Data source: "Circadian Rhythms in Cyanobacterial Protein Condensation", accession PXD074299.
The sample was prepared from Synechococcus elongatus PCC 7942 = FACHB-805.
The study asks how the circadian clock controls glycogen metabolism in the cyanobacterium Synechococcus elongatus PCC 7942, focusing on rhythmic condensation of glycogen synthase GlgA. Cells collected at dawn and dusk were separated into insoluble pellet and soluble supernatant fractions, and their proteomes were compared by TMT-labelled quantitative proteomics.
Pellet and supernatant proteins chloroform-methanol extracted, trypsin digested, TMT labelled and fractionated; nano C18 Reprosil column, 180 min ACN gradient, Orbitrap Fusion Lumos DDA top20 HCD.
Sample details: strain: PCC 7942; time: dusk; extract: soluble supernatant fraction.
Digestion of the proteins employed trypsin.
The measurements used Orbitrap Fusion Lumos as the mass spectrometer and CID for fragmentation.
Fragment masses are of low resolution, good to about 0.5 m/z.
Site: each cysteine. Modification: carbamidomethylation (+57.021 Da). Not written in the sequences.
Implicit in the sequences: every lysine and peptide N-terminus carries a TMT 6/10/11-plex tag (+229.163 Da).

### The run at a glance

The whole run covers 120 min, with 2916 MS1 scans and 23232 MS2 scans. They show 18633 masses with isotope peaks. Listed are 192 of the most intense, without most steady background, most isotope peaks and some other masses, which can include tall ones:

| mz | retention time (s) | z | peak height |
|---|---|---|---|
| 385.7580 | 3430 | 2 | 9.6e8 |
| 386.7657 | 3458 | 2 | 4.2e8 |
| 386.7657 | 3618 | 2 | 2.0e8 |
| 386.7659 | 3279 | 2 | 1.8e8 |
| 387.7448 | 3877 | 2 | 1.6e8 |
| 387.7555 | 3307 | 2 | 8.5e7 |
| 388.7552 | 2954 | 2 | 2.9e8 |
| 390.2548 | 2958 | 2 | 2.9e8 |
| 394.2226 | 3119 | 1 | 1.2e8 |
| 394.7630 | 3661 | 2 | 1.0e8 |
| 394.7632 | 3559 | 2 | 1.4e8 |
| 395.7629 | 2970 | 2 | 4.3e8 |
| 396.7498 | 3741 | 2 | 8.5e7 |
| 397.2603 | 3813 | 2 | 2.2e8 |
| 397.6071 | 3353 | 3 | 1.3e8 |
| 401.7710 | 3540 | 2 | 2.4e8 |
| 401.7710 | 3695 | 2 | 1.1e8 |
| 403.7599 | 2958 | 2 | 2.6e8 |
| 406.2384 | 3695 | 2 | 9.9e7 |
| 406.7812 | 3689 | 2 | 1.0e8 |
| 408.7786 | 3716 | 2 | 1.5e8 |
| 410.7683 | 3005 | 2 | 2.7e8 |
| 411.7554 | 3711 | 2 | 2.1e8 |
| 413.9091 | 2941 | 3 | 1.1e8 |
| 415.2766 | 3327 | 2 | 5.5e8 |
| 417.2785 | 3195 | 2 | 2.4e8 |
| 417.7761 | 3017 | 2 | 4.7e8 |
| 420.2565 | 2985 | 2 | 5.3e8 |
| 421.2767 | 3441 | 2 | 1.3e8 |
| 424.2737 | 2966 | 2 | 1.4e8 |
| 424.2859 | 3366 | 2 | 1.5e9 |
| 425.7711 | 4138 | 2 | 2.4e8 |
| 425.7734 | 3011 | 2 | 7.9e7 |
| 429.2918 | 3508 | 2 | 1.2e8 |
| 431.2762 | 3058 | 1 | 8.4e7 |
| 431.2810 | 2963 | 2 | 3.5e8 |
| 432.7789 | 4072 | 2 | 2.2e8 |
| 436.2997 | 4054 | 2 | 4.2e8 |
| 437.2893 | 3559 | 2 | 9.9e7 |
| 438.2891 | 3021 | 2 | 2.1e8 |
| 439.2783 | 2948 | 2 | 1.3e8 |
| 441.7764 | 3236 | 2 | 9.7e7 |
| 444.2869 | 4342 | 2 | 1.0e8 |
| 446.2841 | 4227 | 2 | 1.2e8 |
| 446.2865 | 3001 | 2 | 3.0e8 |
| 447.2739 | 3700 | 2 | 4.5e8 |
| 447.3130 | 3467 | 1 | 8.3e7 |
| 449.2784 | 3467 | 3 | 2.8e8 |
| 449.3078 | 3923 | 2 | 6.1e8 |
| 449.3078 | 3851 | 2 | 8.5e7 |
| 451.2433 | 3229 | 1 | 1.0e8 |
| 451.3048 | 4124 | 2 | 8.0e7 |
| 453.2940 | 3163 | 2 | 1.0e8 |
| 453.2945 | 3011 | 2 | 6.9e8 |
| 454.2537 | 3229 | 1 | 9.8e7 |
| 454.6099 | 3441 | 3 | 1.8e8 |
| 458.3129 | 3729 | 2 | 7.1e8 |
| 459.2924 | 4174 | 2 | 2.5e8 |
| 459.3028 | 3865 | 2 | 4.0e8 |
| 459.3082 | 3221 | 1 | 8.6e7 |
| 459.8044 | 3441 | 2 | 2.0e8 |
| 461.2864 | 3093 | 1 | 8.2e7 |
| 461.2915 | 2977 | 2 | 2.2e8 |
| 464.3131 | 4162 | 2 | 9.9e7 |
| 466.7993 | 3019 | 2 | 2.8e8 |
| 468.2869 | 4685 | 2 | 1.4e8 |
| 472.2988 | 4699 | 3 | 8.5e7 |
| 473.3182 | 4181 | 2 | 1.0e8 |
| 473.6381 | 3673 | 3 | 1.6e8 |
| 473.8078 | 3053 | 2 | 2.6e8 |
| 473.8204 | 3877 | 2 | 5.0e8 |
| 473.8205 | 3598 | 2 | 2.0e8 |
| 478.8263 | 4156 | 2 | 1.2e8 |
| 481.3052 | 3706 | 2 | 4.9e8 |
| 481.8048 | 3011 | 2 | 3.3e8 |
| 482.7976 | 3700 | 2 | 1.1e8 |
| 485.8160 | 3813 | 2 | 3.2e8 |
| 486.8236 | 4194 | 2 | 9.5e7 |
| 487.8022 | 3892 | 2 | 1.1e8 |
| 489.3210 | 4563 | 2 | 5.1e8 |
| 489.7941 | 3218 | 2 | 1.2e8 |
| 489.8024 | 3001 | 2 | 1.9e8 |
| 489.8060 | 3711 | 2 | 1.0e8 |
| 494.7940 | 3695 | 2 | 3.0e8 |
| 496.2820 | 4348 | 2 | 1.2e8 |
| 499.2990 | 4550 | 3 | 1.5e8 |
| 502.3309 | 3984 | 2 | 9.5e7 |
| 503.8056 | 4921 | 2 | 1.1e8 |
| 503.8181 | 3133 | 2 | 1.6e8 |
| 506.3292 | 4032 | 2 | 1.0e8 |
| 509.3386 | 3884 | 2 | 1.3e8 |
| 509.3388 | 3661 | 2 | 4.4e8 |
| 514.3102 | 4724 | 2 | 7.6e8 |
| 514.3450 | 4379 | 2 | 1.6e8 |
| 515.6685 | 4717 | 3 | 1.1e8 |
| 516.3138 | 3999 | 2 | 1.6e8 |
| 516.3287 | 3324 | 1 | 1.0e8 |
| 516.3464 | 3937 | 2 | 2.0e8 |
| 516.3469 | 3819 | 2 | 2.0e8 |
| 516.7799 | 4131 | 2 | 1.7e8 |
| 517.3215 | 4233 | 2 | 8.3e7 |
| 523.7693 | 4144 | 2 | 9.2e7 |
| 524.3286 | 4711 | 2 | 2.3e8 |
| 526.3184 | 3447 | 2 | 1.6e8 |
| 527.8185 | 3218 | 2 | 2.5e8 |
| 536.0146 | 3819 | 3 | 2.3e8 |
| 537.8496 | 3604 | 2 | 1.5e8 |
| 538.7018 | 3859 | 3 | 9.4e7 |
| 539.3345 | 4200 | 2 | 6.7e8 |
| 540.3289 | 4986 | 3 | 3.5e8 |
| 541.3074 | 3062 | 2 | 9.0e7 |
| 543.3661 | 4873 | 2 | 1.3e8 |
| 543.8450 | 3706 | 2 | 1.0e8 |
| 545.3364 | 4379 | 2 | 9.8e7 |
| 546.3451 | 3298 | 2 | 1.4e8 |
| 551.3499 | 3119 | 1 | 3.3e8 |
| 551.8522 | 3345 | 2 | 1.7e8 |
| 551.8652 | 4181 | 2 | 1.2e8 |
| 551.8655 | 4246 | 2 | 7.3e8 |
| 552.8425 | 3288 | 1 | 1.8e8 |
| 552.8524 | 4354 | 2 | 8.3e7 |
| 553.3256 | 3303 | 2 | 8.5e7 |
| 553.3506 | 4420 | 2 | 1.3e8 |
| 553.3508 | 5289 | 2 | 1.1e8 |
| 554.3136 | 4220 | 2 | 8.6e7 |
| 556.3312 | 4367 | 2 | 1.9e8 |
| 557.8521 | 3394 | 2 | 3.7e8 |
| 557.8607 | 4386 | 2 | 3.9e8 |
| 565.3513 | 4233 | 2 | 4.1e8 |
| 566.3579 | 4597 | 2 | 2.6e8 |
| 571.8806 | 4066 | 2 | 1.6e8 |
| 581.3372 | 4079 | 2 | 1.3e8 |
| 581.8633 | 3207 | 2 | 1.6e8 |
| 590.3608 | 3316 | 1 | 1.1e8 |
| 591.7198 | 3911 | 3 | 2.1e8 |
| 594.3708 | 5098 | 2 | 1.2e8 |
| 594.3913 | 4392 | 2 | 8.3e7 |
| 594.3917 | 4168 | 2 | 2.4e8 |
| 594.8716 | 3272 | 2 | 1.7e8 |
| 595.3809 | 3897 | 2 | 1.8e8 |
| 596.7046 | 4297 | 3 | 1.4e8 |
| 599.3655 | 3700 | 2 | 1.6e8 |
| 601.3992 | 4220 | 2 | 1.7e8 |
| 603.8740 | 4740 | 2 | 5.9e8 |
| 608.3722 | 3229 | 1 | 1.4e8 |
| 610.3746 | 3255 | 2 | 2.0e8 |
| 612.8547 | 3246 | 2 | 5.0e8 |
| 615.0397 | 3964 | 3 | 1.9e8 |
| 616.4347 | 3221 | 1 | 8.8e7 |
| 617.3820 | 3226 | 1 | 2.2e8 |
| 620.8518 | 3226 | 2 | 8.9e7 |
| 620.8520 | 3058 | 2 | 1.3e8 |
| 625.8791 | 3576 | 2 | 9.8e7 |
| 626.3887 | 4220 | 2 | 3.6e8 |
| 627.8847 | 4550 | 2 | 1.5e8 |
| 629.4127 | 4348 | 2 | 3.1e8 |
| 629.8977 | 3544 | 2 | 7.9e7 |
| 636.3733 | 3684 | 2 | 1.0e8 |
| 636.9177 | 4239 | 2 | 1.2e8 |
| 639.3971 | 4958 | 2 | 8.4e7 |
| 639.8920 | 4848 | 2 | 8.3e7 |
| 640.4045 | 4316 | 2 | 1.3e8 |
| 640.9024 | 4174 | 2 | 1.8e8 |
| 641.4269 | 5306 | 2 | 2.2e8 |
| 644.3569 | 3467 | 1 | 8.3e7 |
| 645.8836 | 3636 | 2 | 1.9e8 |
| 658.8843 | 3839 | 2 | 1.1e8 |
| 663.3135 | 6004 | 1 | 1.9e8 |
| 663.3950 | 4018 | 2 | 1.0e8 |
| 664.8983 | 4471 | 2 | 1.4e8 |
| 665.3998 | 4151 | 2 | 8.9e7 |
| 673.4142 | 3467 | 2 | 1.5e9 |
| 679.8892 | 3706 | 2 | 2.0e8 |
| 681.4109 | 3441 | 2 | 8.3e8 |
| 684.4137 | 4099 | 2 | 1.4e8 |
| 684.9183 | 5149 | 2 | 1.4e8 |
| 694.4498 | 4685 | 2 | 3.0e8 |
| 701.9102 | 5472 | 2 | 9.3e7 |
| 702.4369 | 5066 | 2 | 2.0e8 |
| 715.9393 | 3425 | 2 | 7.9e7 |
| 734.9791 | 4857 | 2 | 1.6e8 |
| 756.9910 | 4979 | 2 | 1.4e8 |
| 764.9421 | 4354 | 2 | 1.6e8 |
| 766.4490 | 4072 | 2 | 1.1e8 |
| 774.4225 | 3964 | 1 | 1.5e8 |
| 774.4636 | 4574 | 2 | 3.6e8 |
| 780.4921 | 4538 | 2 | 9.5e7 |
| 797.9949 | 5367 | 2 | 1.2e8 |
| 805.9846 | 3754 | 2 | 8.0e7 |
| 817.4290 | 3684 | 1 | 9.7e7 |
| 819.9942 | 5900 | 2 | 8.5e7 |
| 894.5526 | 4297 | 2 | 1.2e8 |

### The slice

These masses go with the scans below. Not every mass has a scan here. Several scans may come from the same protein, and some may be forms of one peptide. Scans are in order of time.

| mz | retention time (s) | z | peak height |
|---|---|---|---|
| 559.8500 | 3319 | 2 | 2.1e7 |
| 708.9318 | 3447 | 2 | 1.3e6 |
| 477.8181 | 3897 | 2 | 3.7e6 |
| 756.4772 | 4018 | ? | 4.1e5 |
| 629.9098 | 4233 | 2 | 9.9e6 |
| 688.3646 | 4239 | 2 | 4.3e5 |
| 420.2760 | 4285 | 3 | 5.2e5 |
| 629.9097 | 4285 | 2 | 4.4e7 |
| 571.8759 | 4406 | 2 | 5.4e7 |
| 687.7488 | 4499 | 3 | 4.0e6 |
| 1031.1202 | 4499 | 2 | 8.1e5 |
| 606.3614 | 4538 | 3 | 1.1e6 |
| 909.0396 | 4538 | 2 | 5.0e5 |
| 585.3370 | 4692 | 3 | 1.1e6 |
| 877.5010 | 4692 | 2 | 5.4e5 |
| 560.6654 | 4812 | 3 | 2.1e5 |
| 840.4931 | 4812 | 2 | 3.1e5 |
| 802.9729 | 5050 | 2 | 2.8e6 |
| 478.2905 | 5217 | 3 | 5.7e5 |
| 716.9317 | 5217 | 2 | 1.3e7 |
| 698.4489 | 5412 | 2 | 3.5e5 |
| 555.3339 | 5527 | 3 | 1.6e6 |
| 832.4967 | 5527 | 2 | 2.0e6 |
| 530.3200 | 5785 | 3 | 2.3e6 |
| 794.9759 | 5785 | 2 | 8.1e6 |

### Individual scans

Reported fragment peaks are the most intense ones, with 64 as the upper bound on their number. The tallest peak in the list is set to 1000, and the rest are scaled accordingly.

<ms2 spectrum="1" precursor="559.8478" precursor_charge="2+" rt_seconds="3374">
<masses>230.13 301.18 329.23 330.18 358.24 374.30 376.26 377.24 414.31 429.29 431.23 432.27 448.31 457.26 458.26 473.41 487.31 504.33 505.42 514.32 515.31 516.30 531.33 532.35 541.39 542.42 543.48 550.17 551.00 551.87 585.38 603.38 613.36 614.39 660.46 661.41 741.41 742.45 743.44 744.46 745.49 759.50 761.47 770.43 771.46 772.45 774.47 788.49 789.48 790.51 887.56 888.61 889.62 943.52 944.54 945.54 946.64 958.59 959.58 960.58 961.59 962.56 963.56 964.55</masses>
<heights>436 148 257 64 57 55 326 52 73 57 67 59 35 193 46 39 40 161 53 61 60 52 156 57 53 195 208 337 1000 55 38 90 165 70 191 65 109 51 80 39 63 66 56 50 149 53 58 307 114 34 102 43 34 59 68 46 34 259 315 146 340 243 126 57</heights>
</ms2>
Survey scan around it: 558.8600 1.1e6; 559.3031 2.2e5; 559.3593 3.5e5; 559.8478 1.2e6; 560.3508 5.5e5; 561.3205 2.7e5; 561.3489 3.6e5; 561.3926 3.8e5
Marked peaks: none made
Best match: not identified

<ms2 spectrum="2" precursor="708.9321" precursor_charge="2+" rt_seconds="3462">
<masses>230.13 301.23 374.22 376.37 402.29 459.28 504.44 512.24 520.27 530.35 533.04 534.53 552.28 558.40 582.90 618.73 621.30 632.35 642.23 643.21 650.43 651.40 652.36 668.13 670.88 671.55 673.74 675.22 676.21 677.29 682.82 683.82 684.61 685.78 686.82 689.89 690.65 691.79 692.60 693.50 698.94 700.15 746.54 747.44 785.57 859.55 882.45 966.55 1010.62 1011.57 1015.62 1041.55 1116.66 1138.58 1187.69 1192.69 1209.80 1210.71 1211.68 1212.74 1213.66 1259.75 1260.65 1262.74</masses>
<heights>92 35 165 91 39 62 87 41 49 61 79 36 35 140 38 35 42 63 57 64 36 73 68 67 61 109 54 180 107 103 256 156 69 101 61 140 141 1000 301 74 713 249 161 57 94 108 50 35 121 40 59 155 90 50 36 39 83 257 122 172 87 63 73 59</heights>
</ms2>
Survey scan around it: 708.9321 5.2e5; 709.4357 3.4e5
Marked peaks: {"376.37": "y1", "504.44": "y3", "632.35": "y4", "746.54": "y5", "859.55": "y6", "1015.62": "y8", "1116.66": "y9", "301.23": "b1", "402.29": "b2", "459.28": "b3", "558.40": "b4", "671.55": "b5", "785.57": "b6", "1041.55": "b9", "530.35": "a4", "747.44": "y5 iso1"}
Best match: ATGVINQGAK
Chance of being right: 99%
Could also be: -
Source protein: DUF2190 family protein (Synpcc7942_0735, Q31QA2)

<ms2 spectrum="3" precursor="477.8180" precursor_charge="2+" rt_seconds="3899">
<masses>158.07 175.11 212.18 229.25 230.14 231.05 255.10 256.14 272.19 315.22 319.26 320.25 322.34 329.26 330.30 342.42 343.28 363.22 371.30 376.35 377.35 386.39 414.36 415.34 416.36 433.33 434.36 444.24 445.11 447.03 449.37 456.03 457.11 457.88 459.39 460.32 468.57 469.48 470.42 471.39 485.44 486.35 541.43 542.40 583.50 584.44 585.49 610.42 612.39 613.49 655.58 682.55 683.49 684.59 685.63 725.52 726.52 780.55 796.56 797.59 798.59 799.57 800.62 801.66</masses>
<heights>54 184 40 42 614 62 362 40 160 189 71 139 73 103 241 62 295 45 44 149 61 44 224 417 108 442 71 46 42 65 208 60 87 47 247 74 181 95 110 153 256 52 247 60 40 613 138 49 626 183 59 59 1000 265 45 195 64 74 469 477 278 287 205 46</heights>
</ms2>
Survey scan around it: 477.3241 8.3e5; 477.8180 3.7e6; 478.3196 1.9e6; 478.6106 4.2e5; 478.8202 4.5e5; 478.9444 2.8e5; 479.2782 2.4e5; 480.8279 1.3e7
Marked peaks: {"175.11": "y1", "272.19": "y2", "371.30": "y3", "470.42": "y4", "541.43": "y5", "612.39": "y6", "343.28": "b1", "414.36": "b2", "485.44": "b3", "584.44": "b4", "683.49": "b5", "780.55": "b6", "158.07": "y1-17", "315.22": "a1", "386.39": "a2", "486.35": "b3 iso1", "542.40": "y5 iso1", "585.49": "b4 iso1", "613.49": "y6 iso1", "684.59": "b5 iso1"}
Best match: LAAVVPR
Chance of being right: 99%
Could also be: -
Source protein: Periplasmic polyamine-binding protein of ABC transporter (Synpcc7942_2266, Q31KX3)

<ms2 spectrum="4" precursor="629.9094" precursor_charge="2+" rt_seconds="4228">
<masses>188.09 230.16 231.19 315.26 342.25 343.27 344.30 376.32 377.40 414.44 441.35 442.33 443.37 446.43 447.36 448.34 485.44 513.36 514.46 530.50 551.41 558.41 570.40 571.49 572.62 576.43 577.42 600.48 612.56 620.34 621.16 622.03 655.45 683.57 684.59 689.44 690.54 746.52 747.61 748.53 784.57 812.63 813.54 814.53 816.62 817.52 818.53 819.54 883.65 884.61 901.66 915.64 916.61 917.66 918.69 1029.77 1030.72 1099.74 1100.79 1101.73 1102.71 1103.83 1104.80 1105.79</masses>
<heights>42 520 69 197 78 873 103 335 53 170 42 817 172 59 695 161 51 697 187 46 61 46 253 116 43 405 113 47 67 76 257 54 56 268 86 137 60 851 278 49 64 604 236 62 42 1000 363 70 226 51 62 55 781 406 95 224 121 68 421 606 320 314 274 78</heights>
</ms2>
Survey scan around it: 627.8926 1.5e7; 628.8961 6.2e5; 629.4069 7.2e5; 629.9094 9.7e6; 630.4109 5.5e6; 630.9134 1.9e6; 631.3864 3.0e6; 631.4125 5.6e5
Marked peaks: {"376.32": "y1", "447.36": "y2", "576.43": "y3", "689.44": "y4", "746.52": "y5", "817.52": "y6", "916.61": "y7", "343.27": "b1", "442.33": "b2", "513.36": "b3", "570.40": "b4", "683.57": "b5", "812.63": "b6", "883.65": "b7", "558.41": "y3-18", "315.26": "a1", "414.44": "a2", "485.44": "a3", "655.45": "a5", "784.57": "a6", "621.16": "prec-18(2+)", "377.40": "y1 iso1", "443.37": "b2 iso1", "448.34": "y2 iso1", "514.46": "b3 iso1", "571.49": "b4 iso1", "577.42": "y3 iso1", "684.59": "b5 iso1", "690.54": "y4 iso1", "747.61": "y5 iso1", "813.54": "b6 iso1", "818.53": "y6 iso1", "884.61": "b7 iso1", "917.66": "y7 iso1"}
Best match: LVAGLEAK
Chance of being right: 99%
Could also be: -
Source protein: prolycopene isomerase (Synpcc7942_1246, Q31NU3)

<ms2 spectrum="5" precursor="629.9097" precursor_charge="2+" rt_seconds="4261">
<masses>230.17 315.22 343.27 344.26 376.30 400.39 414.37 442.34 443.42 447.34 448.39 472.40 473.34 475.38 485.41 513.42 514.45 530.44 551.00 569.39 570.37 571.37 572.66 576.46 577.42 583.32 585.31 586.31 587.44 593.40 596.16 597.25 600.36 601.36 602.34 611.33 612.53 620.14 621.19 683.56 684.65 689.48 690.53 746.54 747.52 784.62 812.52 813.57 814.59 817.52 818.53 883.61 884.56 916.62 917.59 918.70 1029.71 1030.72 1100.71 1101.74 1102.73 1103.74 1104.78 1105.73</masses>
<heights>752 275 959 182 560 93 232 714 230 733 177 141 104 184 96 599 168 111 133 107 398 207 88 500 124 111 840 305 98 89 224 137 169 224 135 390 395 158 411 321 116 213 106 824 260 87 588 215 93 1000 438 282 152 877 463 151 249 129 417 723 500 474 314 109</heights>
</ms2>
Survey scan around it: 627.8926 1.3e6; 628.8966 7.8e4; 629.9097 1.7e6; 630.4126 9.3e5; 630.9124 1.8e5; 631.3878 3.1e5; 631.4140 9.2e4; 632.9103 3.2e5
The same precursor as scan 4. Recurring here: scan 4's b7, y1, y2, y3, y4, y5, y6 and y7.
Marked peaks: {"376.30": "y1", "447.34": "y2", "576.46": "y3", "689.48": "y4", "746.54": "y5", "817.52": "y6", "916.62": "y7", "343.27": "b1", "442.34": "b2", "513.42": "b3", "570.37": "b4", "683.56": "b5", "812.52": "b6", "883.61": "b7", "315.22": "a1", "414.37": "a2", "485.41": "a3", "621.19": "prec-18(2+)", "443.42": "b2 iso1", "448.39": "y2 iso1", "514.45": "b3 iso1", "577.42": "y3 iso1", "684.65": "b5 iso1", "690.53": "y4 iso1", "747.52": "y5 iso1", "813.57": "b6 iso1", "818.53": "y6 iso1", "884.56": "b7 iso1", "917.59": "y7 iso1"}
Best match: LVAGLEAK
Chance of being right: 99%
Could also be: -
Source protein: prolycopene isomerase (Synpcc7942_1246, Q31NU3)

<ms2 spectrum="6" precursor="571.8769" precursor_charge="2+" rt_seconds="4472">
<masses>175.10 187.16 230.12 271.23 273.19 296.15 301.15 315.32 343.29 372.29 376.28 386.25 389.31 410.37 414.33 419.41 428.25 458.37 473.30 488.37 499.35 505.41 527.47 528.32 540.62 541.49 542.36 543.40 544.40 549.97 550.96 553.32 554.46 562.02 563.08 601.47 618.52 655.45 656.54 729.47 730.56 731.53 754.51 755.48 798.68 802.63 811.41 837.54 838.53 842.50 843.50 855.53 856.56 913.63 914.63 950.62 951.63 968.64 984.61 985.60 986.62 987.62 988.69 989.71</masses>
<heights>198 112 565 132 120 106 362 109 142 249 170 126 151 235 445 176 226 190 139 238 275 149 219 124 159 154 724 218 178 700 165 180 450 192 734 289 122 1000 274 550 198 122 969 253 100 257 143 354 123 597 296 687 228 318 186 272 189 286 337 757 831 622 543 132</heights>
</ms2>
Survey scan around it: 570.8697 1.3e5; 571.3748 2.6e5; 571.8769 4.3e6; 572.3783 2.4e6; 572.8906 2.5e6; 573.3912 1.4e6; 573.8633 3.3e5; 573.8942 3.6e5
Marked peaks: {"175.10": "y1", "389.31": "y3", "488.37": "y4", "601.47": "y5", "729.47": "y6", "842.50": "y7", "301.15": "b1", "414.33": "b2", "542.36": "b3", "655.45": "b4", "754.51": "b5", "855.53": "b6", "968.64": "b7", "271.23": "y2-17", "837.54": "b6-18", "950.62": "b7-18", "273.19": "a1", "386.25": "a2", "563.08": "prec-18(2+)", "543.40": "b3 iso1", "656.54": "b4 iso1", "730.56": "y6 iso1", "755.48": "b5 iso1", "843.50": "y7 iso1", "856.56": "b6 iso1"}
Best match: ALQIVTLR
Chance of being right: 99%
Could also be: -
Source protein: Uncharacterized protein SEN0022 (SEN0022, Q8GJL8)

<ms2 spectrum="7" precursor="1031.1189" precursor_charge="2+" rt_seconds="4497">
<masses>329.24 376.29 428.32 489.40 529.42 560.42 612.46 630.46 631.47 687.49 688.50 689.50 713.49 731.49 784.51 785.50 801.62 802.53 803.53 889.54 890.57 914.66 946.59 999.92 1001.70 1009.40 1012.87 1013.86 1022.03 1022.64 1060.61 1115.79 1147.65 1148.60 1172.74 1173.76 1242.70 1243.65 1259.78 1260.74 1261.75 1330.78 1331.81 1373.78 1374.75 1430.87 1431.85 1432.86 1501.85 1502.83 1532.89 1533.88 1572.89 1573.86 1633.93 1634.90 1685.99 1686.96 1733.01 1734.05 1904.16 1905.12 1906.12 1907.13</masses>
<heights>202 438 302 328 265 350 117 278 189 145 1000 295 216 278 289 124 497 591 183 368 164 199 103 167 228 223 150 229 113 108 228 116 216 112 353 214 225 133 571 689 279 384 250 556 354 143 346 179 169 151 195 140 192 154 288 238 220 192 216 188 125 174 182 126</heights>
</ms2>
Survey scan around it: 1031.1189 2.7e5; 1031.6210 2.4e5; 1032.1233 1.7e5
Marked peaks: {"376.29": "y1", "489.40": "y2", "560.42": "y3", "631.47": "y4", "688.50": "y5", "801.62": "y6", "914.66": "y7", "1001.70": "y8", "1115.79": "y9", "1172.74": "y10", "1259.78": "y11", "1330.78": "y12", "1431.85": "y13", "1532.89": "y14", "1633.93": "y15", "1733.01": "y16", "329.24": "b1", "428.32": "b2", "529.42": "b3", "630.46": "b4", "731.49": "b5", "802.53": "b6", "889.54": "b7", "946.59": "b8", "1060.61": "b9", "1147.65": "b10", "1260.74": "b11", "1373.78": "b12", "1430.87": "b13", "1501.85": "b14", "1572.89": "b15", "1685.99": "b16", "612.46": "b4-18", "713.49": "b5-18", "784.51": "b6-18 or y6-17", "1242.70": "b11-18 or y11-17", "1022.03": "prec-18(2+)", "689.50": "y5 iso1", "803.53": "b6 iso1", "890.57": "b7 iso1", "1148.60": "b10 iso1", "1173.76": "y10 iso1", "1261.75": "b11 iso1", "1331.81": "y12 iso1", "1374.75": "b12 iso1", "1432.86": "y13 iso1", "1502.83": "b14 iso1", "1533.88": "y14 iso1", "1573.86": "b15 iso1", "1634.90": "y15 iso1", "1686.96": "b16 iso1", "1734.05": "y16 iso1"}
Best match: VVTTTASGNSLIGAAIK
Chance of being right: 99%
Could also be: -
Source protein: DUF2190 family protein (Synpcc7942_0735, Q31QA2)

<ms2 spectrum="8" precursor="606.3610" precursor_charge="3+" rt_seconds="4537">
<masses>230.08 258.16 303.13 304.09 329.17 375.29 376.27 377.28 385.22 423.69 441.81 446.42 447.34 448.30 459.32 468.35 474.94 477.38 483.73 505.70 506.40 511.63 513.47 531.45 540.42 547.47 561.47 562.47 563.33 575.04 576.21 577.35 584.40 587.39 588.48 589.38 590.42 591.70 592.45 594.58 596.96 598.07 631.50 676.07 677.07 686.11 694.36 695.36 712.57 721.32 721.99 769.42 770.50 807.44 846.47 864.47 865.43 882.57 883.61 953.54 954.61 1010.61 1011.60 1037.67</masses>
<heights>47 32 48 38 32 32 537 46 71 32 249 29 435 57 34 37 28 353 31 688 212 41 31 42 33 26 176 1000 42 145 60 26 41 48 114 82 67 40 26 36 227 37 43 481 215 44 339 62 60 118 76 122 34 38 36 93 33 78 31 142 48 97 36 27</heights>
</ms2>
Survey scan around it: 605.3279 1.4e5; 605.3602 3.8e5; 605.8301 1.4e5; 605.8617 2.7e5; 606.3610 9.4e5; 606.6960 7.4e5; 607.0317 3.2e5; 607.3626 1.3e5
Marked peaks: {"376.27": "y1", "447.34": "y2", "694.36": "y4", "807.44": "y5", "864.47": "y6", "329.17": "b1", "513.47": "b3", "584.40": "b4", "769.42": "b7", "385.22": "b7(2+)", "882.57": "b8", "441.81": "b8(2+)", "953.54": "b9", "477.38": "b9(2+)", "1010.61": "b10", "505.70": "b10(2+)", "562.47": "b11(2+)", "721.32": "b14(2+)", "846.47": "y6-18", "596.96": "b12-18(2+)", "377.28": "y1 iso1", "448.30": "y2 iso1", "695.36": "y4 iso1", "770.50": "b7 iso1", "865.43": "y6 iso1", "883.61": "b8 iso1", "954.61": "b9 iso1", "1011.60": "b10 iso1"}
Best match: VAIAGAGLAGLSCAK
Chance of being right: 99%
Could also be: -
Source protein: 15-cis-phytoene desaturase (pds, P26294)

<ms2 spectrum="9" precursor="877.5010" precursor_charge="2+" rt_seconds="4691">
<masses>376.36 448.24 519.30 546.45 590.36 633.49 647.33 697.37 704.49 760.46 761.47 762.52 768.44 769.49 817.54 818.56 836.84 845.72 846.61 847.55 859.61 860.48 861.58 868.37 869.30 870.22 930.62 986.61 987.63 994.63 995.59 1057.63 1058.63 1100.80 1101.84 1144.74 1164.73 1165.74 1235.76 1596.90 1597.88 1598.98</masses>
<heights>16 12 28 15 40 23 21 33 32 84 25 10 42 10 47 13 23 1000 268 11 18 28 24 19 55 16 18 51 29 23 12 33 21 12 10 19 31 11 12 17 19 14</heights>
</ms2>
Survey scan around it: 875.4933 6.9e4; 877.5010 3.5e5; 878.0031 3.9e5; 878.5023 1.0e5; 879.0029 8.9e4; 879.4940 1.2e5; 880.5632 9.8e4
Marked peaks: {"376.36": "y1", "697.37": "y4", "768.44": "y5", "994.63": "y7", "1164.73": "y9", "448.24": "b2", "519.30": "b3", "590.36": "b4", "647.33": "b5", "760.46": "b6", "986.61": "b8", "1057.63": "b9", "1144.74": "b10", "761.47": "b6 iso1", "769.49": "y5 iso1", "987.63": "b8 iso1", "995.59": "y7 iso1", "1058.63": "b9 iso1", "1165.74": "y9 iso1"}
Best match: SMAAGLLLASSM(ox)K
Chance of being right: 99%
Could also be: -
Source protein: 33 kDa chaperonin (hslO, Q31QS8)

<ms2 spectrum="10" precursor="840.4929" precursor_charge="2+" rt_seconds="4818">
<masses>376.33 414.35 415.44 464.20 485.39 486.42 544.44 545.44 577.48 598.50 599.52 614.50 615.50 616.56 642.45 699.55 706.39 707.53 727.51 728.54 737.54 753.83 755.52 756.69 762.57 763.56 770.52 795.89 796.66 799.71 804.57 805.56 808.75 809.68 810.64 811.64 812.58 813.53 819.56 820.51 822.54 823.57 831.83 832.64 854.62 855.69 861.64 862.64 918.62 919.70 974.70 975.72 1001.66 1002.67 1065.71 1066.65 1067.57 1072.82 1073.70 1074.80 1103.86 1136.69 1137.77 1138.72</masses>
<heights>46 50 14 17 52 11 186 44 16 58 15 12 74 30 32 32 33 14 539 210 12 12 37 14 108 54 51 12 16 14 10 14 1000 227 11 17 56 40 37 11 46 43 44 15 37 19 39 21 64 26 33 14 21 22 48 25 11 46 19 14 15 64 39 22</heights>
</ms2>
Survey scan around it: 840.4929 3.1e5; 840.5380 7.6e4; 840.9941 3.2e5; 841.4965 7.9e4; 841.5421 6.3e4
Marked peaks: {"376.33": "y1", "544.44": "y3", "615.50": "y4", "762.57": "y5", "861.64": "y6", "974.70": "y7", "706.39": "b4", "819.56": "b5", "918.62": "b6", "1065.71": "b7", "1136.69": "b8", "598.50": "y4-17", "545.44": "y3 iso1", "599.52": "y4-17 iso1", "616.56": "y4 iso1", "707.53": "b4 iso1", "763.56": "y5 iso1", "820.51": "b5 iso1", "862.64": "y6 iso1", "919.70": "b6 iso1", "975.72": "y7 iso1", "1066.65": "b7 iso1", "1137.77": "b8 iso1"}
Best match: SM(ox)LELVFAPAK
Chance of being right: 99%
Could also be: -
Source protein: 15-cis-phytoene desaturase (pds, P26294)

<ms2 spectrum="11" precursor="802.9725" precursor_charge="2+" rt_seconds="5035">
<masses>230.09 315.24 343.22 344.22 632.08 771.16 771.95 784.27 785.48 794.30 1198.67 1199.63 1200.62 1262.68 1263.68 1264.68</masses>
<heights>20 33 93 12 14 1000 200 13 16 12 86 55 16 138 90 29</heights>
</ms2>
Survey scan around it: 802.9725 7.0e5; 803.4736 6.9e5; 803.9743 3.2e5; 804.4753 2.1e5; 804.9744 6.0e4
Marked peaks: {"1262.68": "y11", "343.22": "b1", "315.24": "a1", "1263.68": "y11 iso1"}
Best match: IPTM(ox)VAAFQLIR
Chance of being right: 60%
Could also be: -
Source protein: Citrate synthase (Synpcc7942_0612, Q31QM5), if the peptide is right

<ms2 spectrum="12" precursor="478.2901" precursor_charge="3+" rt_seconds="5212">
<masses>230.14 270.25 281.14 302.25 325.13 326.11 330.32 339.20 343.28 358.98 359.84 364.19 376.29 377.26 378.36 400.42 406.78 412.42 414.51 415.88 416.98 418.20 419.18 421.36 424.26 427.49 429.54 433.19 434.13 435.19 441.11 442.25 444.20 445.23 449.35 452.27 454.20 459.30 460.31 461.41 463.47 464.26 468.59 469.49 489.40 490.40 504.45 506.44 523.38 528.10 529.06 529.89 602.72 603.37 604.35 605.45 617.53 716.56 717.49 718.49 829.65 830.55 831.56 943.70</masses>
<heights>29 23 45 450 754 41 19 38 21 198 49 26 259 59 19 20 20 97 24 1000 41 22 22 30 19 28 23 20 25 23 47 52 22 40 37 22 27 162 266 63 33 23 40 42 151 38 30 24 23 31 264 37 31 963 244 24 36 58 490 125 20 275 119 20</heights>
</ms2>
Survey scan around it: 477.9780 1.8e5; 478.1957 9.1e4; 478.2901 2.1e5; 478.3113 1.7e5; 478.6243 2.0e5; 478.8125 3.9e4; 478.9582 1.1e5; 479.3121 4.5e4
Marked peaks: {"506.44": "y4", "603.37": "y5", "302.25": "y5(2+)", "716.56": "y6", "358.98": "y6(2+)", "829.65": "y7", "529.06": "y10(2+)", "717.49": "b5", "830.55": "b6", "415.88": "b6(2+)", "270.25": "y2-18", "718.49": "b5 iso1", "831.56": "b6 iso1"}
Best match: FGLGLLPAM(ox)IR
Chance of being right: 99%
Could also be: -
Source protein: 15-cis-phytoene desaturase (pds, P26294)

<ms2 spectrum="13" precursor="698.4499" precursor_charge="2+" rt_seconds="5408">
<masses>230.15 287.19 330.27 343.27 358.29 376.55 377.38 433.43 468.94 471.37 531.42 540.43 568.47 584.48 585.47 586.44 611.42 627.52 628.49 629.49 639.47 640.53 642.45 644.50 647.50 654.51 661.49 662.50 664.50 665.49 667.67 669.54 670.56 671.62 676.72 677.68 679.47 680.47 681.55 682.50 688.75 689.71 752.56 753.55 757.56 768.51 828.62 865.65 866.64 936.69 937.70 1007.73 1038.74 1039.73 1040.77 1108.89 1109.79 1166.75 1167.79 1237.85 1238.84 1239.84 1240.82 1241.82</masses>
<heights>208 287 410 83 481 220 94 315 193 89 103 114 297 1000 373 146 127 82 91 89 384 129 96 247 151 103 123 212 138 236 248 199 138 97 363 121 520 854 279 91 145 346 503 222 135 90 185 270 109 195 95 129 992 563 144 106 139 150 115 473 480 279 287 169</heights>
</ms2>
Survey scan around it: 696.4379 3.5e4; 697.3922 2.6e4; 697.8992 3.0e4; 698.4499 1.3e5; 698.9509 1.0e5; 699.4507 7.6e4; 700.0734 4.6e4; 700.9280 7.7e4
Marked peaks: {"531.42": "y5", "644.50": "y6", "757.56": "y7", "828.62": "y8", "471.37": "y9(2+)", "1038.74": "y10", "1109.79": "y11", "287.19": "b1", "358.29": "b2", "568.47": "b4", "639.47": "b5", "752.56": "b6", "865.65": "b7", "936.69": "b8", "1007.73": "b9", "1108.89": "b10", "330.27": "a2", "540.43": "a4", "611.42": "a5", "689.71": "prec-18(2+)", "640.53": "b5 iso1", "753.55": "b6 iso1", "866.64": "b7 iso1", "937.70": "b8 iso1", "1039.73": "y10 iso1"}
Best match: GAPIALIAATLR
Chance of being right: 99%
Could also be: -
Source protein: Tyr recombinase domain-containing protein (Synpcc7942_1797, Q31M92)

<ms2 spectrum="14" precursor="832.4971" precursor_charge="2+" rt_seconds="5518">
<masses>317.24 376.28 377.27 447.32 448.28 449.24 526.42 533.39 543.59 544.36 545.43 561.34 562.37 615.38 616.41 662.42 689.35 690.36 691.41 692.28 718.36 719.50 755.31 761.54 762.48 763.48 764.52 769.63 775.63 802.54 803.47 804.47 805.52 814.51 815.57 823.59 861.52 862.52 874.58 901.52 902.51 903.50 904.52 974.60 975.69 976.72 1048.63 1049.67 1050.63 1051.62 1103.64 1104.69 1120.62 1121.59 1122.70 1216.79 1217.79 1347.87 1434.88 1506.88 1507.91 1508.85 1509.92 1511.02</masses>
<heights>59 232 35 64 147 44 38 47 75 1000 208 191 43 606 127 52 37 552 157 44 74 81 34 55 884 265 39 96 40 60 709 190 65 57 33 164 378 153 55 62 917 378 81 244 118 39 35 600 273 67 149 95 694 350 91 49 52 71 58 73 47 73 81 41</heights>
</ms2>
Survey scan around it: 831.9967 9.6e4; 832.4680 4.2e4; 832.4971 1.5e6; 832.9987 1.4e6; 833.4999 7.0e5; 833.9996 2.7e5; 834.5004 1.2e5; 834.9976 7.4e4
Compared with scan 10, the neutral mass is about 15.99 Da lighter. Recurring here: scan 10's y1, y3, y4, y5, y6 and y7. Moved by the same mass: that scan's b4 to 690.36, b5 to 803.47, b6 to 902.51, b7 to 1049.67, b8 to 1120.62.
Marked peaks: {"376.28": "y1", "447.32": "y2", "544.36": "y3", "615.38": "y4", "762.48": "y5", "861.52": "y6", "974.60": "y7", "1103.64": "y8", "1216.79": "y9", "1347.87": "y10", "317.24": "b1", "448.28": "b2", "561.34": "b3", "690.36": "b4", "803.47": "b5", "902.51": "b6", "1049.67": "b7", "1120.62": "b8", "1217.79": "b9", "526.42": "y3-18", "533.39": "a3", "662.42": "a4", "874.58": "a6", "823.59": "prec-18(2+)", "377.27": "y1 iso1", "449.24": "b2 iso1", "545.43": "y3 iso1", "562.37": "b3 iso1", "616.41": "y4 iso1", "691.41": "b4 iso1", "763.48": "y5 iso1", "804.47": "b5 iso1", "862.52": "y6 iso1", "903.50": "b6 iso1", "975.69": "y7 iso1", "1050.63": "b7 iso1", "1104.69": "y8 iso1", "1121.59": "b8 iso1"}
Best match: SMLELVFAPAK
Chance of being right: 99%
Could also be: -
Source protein: 15-cis-phytoene desaturase (pds, P26294)

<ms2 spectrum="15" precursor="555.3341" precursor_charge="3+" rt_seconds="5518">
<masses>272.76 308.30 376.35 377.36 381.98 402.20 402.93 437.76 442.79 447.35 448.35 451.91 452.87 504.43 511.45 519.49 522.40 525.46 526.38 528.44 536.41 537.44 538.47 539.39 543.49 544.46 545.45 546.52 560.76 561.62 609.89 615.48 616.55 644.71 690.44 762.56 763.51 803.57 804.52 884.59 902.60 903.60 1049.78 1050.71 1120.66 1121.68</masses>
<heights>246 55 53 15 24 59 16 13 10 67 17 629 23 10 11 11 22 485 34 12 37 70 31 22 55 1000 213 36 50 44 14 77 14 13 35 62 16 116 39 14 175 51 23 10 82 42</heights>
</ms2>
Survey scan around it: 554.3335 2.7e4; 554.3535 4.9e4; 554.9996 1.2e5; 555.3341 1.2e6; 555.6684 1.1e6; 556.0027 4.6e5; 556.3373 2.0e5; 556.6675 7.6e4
The same neutral mass as scan 14, at another charge and at about the same time. Recurring here: that scan's b6, b7, b8, y1, y2, y3, y4 and y5.
Marked peaks: {"376.35": "y1", "447.35": "y2", "544.46": "y3", "272.76": "y3(2+)", "615.48": "y4", "308.30": "y4(2+)", "762.56": "y5", "381.98": "y5(2+)", "690.44": "b4", "803.57": "b5", "902.60": "b6", "451.91": "b6(2+)", "1049.78": "b7", "525.46": "b7(2+)", "1120.66": "b8", "377.36": "y1 iso1", "545.45": "y3 iso1", "616.55": "y4 iso1", "763.51": "y5 iso1", "804.52": "b5 iso1", "903.60": "b6 iso1", "1050.71": "b7 iso1", "1121.68": "b8 iso1"}
Best match: SMLELVFAPAK
Chance of being right: 99%
Could also be: -
Source protein: 15-cis-phytoene desaturase (pds, P26294)

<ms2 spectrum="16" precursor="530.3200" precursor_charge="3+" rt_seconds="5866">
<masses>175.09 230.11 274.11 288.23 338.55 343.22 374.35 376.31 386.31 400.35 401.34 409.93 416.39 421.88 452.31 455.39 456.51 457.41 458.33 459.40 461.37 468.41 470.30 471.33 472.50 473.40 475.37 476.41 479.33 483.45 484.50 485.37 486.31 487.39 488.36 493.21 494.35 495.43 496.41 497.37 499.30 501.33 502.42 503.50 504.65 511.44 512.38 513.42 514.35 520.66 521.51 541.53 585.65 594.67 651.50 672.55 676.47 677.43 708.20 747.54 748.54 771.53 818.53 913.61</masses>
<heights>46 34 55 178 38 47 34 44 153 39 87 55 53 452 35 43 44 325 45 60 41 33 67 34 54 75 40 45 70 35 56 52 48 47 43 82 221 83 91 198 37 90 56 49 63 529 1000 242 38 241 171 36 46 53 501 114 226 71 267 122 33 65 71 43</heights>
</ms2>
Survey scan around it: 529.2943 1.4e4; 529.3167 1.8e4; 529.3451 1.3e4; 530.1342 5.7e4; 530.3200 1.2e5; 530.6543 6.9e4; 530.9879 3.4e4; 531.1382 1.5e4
Marked peaks: {"175.09": "y1", "288.23": "y2", "401.34": "y3", "676.47": "y5", "747.54": "y6", "374.35": "y6(2+)", "818.53": "y7", "409.93": "y7(2+)", "459.40": "y8(2+)", "343.22": "b1", "541.53": "b3", "672.55": "b4", "771.53": "b5", "386.31": "b5(2+)", "421.88": "b6(2+)", "913.61": "b7", "457.41": "b7(2+)", "651.50": "b10(2+)", "708.20": "b11(2+)", "511.44": "y4-18", "512.38": "y4-17", "677.43": "y5 iso1", "748.54": "y6 iso1"}
Best match: IPTMVAAFQLIR
Chance of being right: 99%
Could also be: -
Source protein: Citrate synthase (Synpcc7942_0612, Q31QM5)

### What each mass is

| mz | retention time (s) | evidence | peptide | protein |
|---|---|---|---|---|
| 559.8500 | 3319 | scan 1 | unassigned | - |
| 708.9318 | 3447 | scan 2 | ATGVINQGAK | DUF2190 family protein (Q31QA2) |
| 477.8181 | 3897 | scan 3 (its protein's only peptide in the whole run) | LAAVVPR | Periplasmic polyamine-binding protein of ABC transporter (Q31KX3) (rests on one peptide) |
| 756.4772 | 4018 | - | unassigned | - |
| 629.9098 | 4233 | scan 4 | LVAGLEAK | prolycopene isomerase (Q31NU3) |
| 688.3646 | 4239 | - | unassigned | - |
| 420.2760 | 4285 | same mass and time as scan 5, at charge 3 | LVAGLEAK | prolycopene isomerase (Q31NU3) |
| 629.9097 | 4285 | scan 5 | LVAGLEAK | prolycopene isomerase (Q31NU3) |
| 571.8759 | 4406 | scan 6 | ALQIVTLR | Uncharacterized protein SEN0022 (Q8GJL8) |
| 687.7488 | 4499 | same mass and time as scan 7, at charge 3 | VVTTTASGNSLIGAAIK | DUF2190 family protein (Q31QA2) |
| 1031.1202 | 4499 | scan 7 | VVTTTASGNSLIGAAIK | DUF2190 family protein (Q31QA2) |
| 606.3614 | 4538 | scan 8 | VAIAGAGLAGLSCAK | pds |
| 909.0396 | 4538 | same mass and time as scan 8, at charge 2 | VAIAGAGLAGLSCAK | pds |
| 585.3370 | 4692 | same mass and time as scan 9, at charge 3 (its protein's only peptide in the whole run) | SMAAGLLLASSM(ox)K | hslO (rests on one peptide) |
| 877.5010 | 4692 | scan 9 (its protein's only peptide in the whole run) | SMAAGLLLASSM(ox)K | hslO (rests on one peptide) |
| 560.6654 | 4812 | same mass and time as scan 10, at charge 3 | SM(ox)LELVFAPAK | pds |
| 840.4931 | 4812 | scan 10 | SM(ox)LELVFAPAK | pds |
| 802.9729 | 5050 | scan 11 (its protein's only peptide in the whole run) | IPTM(ox)VAAFQLIR (uncertain) | Citrate synthase (Q31QM5), if the peptide is right (rests on one peptide) |
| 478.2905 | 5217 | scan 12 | FGLGLLPAM(ox)IR | pds |
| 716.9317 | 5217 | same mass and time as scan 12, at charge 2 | FGLGLLPAM(ox)IR | pds |
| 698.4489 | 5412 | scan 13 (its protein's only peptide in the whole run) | GAPIALIAATLR | Tyr recombinase domain-containing protein (Q31M92) (rests on one peptide) |
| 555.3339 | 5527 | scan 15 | SMLELVFAPAK | pds |
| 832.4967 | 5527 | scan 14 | SMLELVFAPAK | pds |
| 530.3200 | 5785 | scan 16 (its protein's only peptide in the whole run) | IPTMVAAFQLIR | Citrate synthase (Q31QM5) (rests on one peptide) |
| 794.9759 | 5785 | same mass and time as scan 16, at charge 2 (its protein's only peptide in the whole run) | IPTMVAAFQLIR | Citrate synthase (Q31QM5) (rests on one peptide) |

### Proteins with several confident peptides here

- Scans 2 and 7: 2 peptides of DUF2190 family protein (Synpcc7942_0735, Q31QA2). These scans cover residues 57-66 and 75-91 of its 109 residues.
- Scans 8, 10, 12, 14 and 15: 3 peptides of 15-cis-phytoene desaturase (pds, P26294). These scans cover residues 3-17, 128-138 and 347-357 of its 474 residues.